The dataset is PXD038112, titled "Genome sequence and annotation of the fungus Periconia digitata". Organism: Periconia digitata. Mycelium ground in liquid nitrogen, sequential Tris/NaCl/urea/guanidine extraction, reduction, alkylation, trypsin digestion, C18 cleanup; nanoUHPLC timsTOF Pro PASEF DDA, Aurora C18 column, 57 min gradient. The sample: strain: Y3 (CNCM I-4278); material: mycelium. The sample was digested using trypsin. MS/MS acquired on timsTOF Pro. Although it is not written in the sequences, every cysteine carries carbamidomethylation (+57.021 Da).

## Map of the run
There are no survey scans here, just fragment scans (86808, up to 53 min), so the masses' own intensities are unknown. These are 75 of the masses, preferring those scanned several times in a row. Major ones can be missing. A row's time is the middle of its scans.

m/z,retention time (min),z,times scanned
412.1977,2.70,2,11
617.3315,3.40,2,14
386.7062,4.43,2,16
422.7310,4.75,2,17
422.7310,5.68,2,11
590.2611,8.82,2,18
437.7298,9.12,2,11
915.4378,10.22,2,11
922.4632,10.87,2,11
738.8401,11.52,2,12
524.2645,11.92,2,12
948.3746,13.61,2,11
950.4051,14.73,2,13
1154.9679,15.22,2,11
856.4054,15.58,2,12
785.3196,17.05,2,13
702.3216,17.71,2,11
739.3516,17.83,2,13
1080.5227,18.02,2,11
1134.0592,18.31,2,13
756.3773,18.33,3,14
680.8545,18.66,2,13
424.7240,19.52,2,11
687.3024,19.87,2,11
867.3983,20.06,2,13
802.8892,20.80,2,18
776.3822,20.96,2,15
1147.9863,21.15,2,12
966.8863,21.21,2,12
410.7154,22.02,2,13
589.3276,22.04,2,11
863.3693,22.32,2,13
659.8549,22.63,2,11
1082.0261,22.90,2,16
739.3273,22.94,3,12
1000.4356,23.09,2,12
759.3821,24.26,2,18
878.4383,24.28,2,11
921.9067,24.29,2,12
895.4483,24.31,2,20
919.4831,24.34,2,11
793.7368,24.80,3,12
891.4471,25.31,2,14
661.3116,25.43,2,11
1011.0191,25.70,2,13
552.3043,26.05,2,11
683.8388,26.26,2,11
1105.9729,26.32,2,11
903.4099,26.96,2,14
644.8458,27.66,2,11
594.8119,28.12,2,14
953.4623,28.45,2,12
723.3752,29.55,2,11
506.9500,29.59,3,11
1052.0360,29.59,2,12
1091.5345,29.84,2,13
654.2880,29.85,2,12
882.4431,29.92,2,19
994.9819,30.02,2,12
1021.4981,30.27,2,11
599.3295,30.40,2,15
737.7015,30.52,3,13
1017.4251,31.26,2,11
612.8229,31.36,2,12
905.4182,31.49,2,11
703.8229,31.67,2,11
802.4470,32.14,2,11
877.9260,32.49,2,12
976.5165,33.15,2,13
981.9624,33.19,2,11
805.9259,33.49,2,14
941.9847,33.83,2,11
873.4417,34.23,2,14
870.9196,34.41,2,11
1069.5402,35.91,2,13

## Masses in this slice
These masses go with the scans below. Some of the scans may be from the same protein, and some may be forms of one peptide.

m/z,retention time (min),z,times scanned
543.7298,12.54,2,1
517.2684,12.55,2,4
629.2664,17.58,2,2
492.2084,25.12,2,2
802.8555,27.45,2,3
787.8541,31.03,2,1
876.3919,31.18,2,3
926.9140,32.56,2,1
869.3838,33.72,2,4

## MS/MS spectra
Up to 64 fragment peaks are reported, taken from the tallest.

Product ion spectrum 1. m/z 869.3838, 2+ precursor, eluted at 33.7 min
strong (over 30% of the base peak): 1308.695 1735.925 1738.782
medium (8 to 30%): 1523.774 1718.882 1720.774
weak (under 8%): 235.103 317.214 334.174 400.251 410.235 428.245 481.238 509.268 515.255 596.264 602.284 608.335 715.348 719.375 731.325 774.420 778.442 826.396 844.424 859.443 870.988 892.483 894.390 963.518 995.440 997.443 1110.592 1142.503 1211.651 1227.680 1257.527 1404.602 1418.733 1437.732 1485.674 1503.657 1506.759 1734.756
Fragment assignments:
- b2, 235.103
- b3, 334.174
- b4, 481.238
- y5, 515.255
- b5, 596.264
- y6, 602.284
- y7, 731.325
- y8, 894.390
- y9, 995.440
- y10, 1142.503
- y11, 1257.527
- y12, 1404.602
- y13-H2O, 1485.674
- y13, 1503.657
Candidate peptides:
1. YAVFDFTYESGEGPR (99%)
Likely co-fragmented peptide: LVSQPTFANGLVGGFTK (2+, m/z 868.47): b4 428.245, y5 509.268, y6 608.335, y8 778.442, y9 892.483, y10 963.518, y11 1110.592, y15 1523.774

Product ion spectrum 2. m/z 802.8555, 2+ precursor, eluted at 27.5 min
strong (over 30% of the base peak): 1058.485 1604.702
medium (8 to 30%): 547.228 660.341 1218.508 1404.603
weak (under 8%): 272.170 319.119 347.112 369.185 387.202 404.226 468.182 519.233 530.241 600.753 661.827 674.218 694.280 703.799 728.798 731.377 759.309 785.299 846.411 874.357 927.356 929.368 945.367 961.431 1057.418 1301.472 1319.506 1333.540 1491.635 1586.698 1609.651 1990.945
Fragment assignments:
- y2, 272.170
- internal WC-CO, 319.119
- internal WC, 347.112
- b3-H2O, 369.185
- b3, 387.202
- a4, 519.233
- b4, 547.228
- y10-H2O++, 600.753
- y5, 660.341
- y11-NH3++, 694.280
- y6, 731.377
- b6, 759.309
- y7, 846.411
- b8-H2O, 927.356
- b8, 945.367
- y8, 961.431
- y9, 1058.485
- y10, 1218.508
- b11, 1333.540
- y11, 1404.603
- y12, 1491.635
- prec, 1604.702
Candidate peptides:
1. ISWCPDDAPQYPR (99%)

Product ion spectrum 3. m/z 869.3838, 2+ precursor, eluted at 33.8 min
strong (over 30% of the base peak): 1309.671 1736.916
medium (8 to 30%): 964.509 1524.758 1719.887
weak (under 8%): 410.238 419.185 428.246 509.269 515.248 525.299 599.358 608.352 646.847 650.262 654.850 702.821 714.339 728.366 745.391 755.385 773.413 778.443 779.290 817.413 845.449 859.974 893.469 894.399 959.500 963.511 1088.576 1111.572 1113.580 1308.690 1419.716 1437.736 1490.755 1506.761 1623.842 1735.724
Fragment assignments:
- y5, 515.248
- y12++, 702.821
- y8, 894.399
Candidate peptides:
1. YAVFDFTYESGEGPR (60%)
Likely co-fragmented peptide: LVSQPTFANGLVGGFTK (2+, m/z 868.47): y5 509.269, b5 525.299, y8 778.443, y13 1308.690

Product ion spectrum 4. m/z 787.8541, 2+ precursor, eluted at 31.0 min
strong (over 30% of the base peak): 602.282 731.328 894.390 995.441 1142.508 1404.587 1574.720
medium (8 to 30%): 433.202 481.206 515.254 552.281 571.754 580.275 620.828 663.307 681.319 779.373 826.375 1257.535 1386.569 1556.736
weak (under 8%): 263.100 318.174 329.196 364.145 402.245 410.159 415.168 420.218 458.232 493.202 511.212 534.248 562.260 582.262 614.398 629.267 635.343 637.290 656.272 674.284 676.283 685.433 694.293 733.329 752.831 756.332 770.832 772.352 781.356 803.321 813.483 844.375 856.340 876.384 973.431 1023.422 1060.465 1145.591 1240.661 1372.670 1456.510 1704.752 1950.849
Relative to scan 1, this peptide measures about 163.06 Da lighter. Shared peaks include that scan's y5, y6, y7, y8, y9, y10, y11 and y12. Moved by the same mass: that scan's b4 to 318.174 (b3 here), b5 to 433.202 (b4 here).
Fragment assignments:
- internal FD, 263.100
- b3, 318.174
- y3, 329.196
- internal DFT, 364.145
- b4, 433.202
- y4, 458.232
- internal FDFT, 511.212
- y5, 515.254
- a5, 552.281
- b5-H2O, 562.260
- y10++, 571.754
- b5, 580.275
- y6, 602.282
- y11++, 629.267
- b6-H2O, 663.307
- b6, 681.319
- y12-NH3++, 694.293
- y7, 731.328
- b7-H2O, 826.375
- b7, 844.375
- y8-H2O, 876.384
- y8, 894.390
- b8, 973.431
- y9, 995.441
- b9, 1060.465
- y10, 1142.508
- y11, 1257.535
- y12-H2O, 1386.569
- y12, 1404.587
Candidate peptides:
1. AVFDFTYESGEGPR (99%)

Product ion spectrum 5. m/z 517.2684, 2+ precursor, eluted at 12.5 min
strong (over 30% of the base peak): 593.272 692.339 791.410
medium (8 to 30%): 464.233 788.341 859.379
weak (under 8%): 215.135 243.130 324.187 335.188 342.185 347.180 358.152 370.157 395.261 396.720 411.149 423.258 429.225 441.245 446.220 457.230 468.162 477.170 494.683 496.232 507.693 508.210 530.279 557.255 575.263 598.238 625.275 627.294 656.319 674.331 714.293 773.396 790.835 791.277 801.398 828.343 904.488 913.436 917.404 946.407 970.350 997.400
Fragment assignments:
- a2, 215.135
- b2, 243.130
- b3-H2O, 324.187
- y3, 335.188
- b4-H2O, 423.258
- y4-H2O, 446.220
- y4, 464.233
- y5-H2O, 575.263
- y5, 593.272
- y6-H2O, 674.331
- y6, 692.339
- y7-H2O, 773.396
- y7, 791.410
- y8, 904.488
Candidate peptides:
1. EIVVEETSK (99%)

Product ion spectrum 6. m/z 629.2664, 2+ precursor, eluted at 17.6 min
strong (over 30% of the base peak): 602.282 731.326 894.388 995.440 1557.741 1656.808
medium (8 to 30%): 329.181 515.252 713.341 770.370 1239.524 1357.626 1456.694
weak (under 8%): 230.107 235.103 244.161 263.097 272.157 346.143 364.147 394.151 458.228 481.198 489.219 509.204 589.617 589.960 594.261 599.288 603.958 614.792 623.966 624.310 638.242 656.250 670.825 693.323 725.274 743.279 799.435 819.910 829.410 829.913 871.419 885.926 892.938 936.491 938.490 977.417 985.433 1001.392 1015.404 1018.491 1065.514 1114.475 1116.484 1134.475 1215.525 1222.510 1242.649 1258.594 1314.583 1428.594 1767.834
Compared with scan 4, this peptide measures about 317.18 Da lighter. Recurring here: that scan's y4, y5, y6, y7, y8 and y9. Moved by the same mass: that scan's b5 to 263.097 (b2 here), b6 to 364.147 (b3 here), b8 to 656.250 (b5 here), b9 to 743.279 (b6 here).
Fragment assignments:
- a2, 235.103
- b2, 263.097
- b3, 364.147
- y4, 458.228
- y9-H2O++, 489.219
- b4-H2O, 509.204
- y5, 515.252
- y6, 602.282
- b5-H2O, 638.242
- b5, 656.250
- b6-H2O, 725.274
- y7, 731.326
- b6, 743.279
- y8, 894.388
- y9-H2O, 977.417
- y9, 995.440
Candidate peptides:
1. DFTYESGEGPR (99%)

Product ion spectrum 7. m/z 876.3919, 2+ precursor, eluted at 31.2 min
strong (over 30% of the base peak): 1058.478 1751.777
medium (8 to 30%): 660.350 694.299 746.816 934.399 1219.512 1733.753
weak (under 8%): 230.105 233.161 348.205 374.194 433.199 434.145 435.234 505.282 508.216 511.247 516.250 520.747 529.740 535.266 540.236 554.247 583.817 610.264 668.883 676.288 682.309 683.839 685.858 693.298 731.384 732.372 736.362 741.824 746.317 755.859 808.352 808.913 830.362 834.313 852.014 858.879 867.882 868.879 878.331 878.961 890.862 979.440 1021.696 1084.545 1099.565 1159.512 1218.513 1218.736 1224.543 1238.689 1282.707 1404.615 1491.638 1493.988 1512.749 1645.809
Against scan 2, this peptide measures about 147.07 Da heavier. Shared peaks include scan 2's y5, y6, y9, y10, y11 and y12. Shifted by that mass: that scan's b4 to 694.299 (b5 here).
Fragment assignments:
- a2, 233.161
- internal SWC, 434.145
- y3, 435.234
- y9-H2O++, 520.747
- y9++, 529.740
- y5, 660.350
- b5-H2O, 676.288
- b5, 694.299
- y6, 731.384
- y12++, 746.317
- prec-NH3++, 867.882
- y9, 1058.478
- y10, 1218.513
- y11, 1404.615
- y12, 1491.638
- prec, 1751.777
Candidate peptides:
1. FISWCPDDAPQYPR (99%)

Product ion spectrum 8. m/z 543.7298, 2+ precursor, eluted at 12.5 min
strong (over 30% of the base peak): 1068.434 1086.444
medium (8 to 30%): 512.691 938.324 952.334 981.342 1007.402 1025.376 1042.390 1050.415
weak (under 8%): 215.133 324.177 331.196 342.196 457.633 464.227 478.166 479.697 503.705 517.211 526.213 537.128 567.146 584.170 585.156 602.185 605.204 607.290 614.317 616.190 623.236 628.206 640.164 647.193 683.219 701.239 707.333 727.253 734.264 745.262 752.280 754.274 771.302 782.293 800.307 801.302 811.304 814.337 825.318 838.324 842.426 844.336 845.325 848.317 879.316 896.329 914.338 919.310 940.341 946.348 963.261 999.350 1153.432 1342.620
Fragment assignments: no assignments
Candidate peptides: no reliable match

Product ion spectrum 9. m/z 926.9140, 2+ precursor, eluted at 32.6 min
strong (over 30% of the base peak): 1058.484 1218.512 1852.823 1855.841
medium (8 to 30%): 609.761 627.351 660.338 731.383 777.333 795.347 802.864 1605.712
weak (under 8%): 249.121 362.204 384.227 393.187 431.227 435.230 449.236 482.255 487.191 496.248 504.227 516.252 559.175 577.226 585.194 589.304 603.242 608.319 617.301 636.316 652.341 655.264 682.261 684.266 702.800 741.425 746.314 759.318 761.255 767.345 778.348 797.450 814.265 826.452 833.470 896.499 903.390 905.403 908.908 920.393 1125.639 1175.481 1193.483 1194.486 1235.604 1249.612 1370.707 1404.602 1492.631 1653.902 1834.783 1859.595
Relative to scan 7, this peptide measures about 101.04 Da heavier. The peaks in common include scan 7's y3, y5, y6, y9, y10, y11 and y12++. Shifted by that mass: scan 7's b5 to 795.347 (b6 here).
Fragment assignments:
- b2, 249.121
- b3, 362.204
- b4-H2O, 431.227
- y3, 435.230
- b4, 449.236
- y10++, 609.761
- b5-H2O, 617.301
- y5, 660.338
- y11++, 702.800
- y6, 731.383
- y12++, 746.314
- a6, 767.345
- b6-H2O, 777.333
- b6, 795.347
- y13++, 802.864
- y9, 1058.484
- b10-H2O, 1175.481
- b10, 1193.483
- b10 isotope, 1194.486
- y10, 1218.512
- y11, 1404.602
- prec, 1852.823
Candidate peptides:
1. TFISWCPDDAPQYPR (99%)

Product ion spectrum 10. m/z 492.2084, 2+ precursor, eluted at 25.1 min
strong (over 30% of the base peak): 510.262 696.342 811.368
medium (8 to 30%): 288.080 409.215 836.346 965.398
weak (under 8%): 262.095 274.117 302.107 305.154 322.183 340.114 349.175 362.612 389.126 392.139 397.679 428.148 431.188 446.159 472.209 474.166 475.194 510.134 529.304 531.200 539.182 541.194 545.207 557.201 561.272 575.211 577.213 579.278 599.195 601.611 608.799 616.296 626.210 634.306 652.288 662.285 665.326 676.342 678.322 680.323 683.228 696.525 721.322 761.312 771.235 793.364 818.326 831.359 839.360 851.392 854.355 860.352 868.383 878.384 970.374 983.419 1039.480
Fragment assignments:
- b3, 288.080
- y2-NH3, 305.154
- y2, 322.183
- y6-NH3++, 397.679
- y3, 409.215
- b4, 474.166
- y4, 510.262
- b5-H2O, 557.201
- b5, 575.211
- y5-H2O, 678.322
- y5, 696.342
- y6-H2O, 793.364
- y6, 811.368
- y7, 868.383
- prec, 983.419
Candidate peptides:
1. DGDWTSFR (99%)

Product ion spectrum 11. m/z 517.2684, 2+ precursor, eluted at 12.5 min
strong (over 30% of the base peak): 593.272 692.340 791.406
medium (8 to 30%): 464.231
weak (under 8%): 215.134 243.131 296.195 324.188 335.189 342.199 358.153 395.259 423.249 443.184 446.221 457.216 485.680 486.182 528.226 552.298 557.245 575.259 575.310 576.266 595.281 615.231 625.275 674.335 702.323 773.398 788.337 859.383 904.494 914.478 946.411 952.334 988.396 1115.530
Same precursor as scan 5 and at about the same time. Recurring here: scan 5's b2, y3, y4, y5, y6, y7 and y8.
Fragment assignments:
- a2, 215.134
- b2, 243.131
- b3-H2O, 324.188
- y3, 335.189
- b3, 342.199
- y4-H2O, 446.221
- y4, 464.231
- b5-H2O, 552.298
- y5-H2O, 575.259
- y5, 593.272
- y6-H2O, 674.335
- y6, 692.340
- y7-H2O, 773.398
- y7, 791.406
- y8, 904.494
Candidate peptides:
1. EIVVEETSK (99%)

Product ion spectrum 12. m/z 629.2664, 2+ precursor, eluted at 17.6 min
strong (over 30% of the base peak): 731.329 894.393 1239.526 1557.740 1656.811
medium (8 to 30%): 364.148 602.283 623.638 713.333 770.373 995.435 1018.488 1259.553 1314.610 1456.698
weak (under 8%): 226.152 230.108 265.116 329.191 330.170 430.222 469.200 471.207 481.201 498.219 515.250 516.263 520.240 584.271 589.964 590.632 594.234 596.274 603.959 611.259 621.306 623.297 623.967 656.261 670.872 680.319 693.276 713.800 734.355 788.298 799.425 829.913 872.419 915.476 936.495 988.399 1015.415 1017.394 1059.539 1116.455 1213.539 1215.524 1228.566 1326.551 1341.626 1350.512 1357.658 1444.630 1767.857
The same precursor as scan 6 and at about the same time. Recurring here: that scan's b3, b5, y5, y6, y7, y8 and y9.
Fragment assignments:
- y3, 329.191
- b3, 364.148
- y9++, 498.219
- y5, 515.250
- y6-H2O, 584.271
- y6, 602.283
- b5, 656.261
- y7-H2O, 713.333
- y7, 731.329
- y8, 894.393
- y9, 995.435
Candidate peptides:
1. DFTYESGEGPR (99%)

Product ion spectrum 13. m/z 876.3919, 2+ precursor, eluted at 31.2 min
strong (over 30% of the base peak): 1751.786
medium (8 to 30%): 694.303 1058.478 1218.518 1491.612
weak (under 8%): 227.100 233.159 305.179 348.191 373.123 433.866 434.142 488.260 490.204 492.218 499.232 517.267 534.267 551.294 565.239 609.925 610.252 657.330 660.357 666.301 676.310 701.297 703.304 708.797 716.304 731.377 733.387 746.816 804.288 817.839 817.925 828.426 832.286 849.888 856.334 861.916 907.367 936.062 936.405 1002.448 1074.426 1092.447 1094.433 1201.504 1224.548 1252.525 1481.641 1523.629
The same precursor as scan 7 and at about the same time. Shared peaks include that scan's b5, y5, y6, y9, y10 and y12.
Fragment assignments:
- b3, 348.191
- b4, 534.267
- y5, 660.357
- a5, 666.301
- b5, 694.303
- y6, 731.377
- y9, 1058.478
- b9-H2O, 1074.426
- b9, 1092.447
- y10-NH3, 1201.504
- y10, 1218.518
- y12, 1491.612
- prec, 1751.786
Candidate peptides:
1. FISWCPDDAPQYPR (85%)

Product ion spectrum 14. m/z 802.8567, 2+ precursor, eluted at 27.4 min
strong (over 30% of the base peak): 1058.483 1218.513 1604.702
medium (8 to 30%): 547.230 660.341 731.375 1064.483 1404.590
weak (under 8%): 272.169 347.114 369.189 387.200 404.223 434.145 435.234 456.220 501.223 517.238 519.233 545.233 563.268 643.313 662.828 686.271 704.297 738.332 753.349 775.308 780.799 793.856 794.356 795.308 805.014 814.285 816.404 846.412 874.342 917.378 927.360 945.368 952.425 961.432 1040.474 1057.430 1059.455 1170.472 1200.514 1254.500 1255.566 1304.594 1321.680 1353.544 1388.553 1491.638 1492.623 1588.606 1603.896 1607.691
Same precursor as scan 2 and at about the same time. Shared peaks include that scan's y5, y6, y7, y8, y9, y10, y11 and y12.
Fragment assignments:
- y2, 272.169
- internal WC, 347.114
- b3-H2O, 369.189
- b3, 387.200
- internal SWC, 434.145
- y3, 435.234
- a4, 519.233
- b4, 547.230
- y5-NH3, 643.313
- y5, 660.341
- y6, 731.375
- prec-H2O++, 793.856
- prec-NH3++, 794.356
- y7, 846.412
- b7, 874.342
- a8, 917.378
- b8-H2O, 927.360
- b8, 945.368
- y8, 961.432
- y9-H2O, 1040.474
- y9, 1058.483
- b10, 1170.472
- y10-H2O, 1200.514
- y10, 1218.513
- y11, 1404.590
- y12, 1491.638
- prec, 1604.702
Candidate peptides:
1. ISWCPDDAPQYPR (99%)

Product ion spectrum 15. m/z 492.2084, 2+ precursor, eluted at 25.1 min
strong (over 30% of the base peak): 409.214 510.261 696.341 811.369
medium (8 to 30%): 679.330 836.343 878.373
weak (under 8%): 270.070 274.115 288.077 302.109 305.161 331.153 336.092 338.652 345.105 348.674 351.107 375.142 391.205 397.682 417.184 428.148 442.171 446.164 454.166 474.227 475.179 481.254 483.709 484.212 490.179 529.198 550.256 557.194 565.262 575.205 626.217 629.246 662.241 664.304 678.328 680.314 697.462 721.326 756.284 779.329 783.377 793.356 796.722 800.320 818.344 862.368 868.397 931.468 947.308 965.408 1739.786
The same precursor as scan 10 and at about the same time. Shared peaks include that scan's b3, b5, y3, y4, y5, y6 and y7.
Fragment assignments:
- b3-H2O, 270.070
- internal DW-CO, 274.115
- b3, 288.077
- internal DW, 302.109
- y2-NH3, 305.161
- y5++, 348.674
- y3-H2O, 391.205
- y6-NH3++, 397.682
- y3, 409.214
- prec-NH3++, 483.709
- y4, 510.261
- b5-H2O, 557.194
- b5, 575.205
- b6, 662.241
- y5-H2O, 678.328
- y5-NH3, 679.330
- y5, 696.341
- y6-H2O, 793.356
- y6, 811.369
- y7, 868.397
Candidate peptides:
1. DGDWTSFR (99%)

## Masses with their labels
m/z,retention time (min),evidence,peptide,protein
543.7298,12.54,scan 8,not assigned,-
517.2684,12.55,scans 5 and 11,EIVVEETSK,Cofilin (A0A9W4UET0)
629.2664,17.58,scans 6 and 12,DFTYESGEGPR,Cofilin (A0A9W4UET0)
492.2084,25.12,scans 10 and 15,DGDWTSFR,Cofilin (A0A9W4UET0)
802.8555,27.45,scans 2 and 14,ISWCPDDAPQYPR,Cofilin (A0A9W4UET0)
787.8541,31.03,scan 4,AVFDFTYESGEGPR,Cofilin (A0A9W4UET0)
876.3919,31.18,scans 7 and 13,FISWCPDDAPQYPR,Cofilin (A0A9W4UET0)
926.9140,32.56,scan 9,TFISWCPDDAPQYPR,Cofilin (A0A9W4UET0)
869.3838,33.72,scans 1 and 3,YAVFDFTYESGEGPR,Cofilin (A0A9W4UET0)

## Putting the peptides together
- Scans 1, 2, 4, 5, 6, 7, 9, 10, 11, 12, 13, 14 and 15: 8 peptides of Cofilin (PDIGIT_LOCUS6735, A0A9W4UET0). These scans cover residues 171-187, 208-222 and 226-240 of its 282 residues. Scan 3 may belong here too.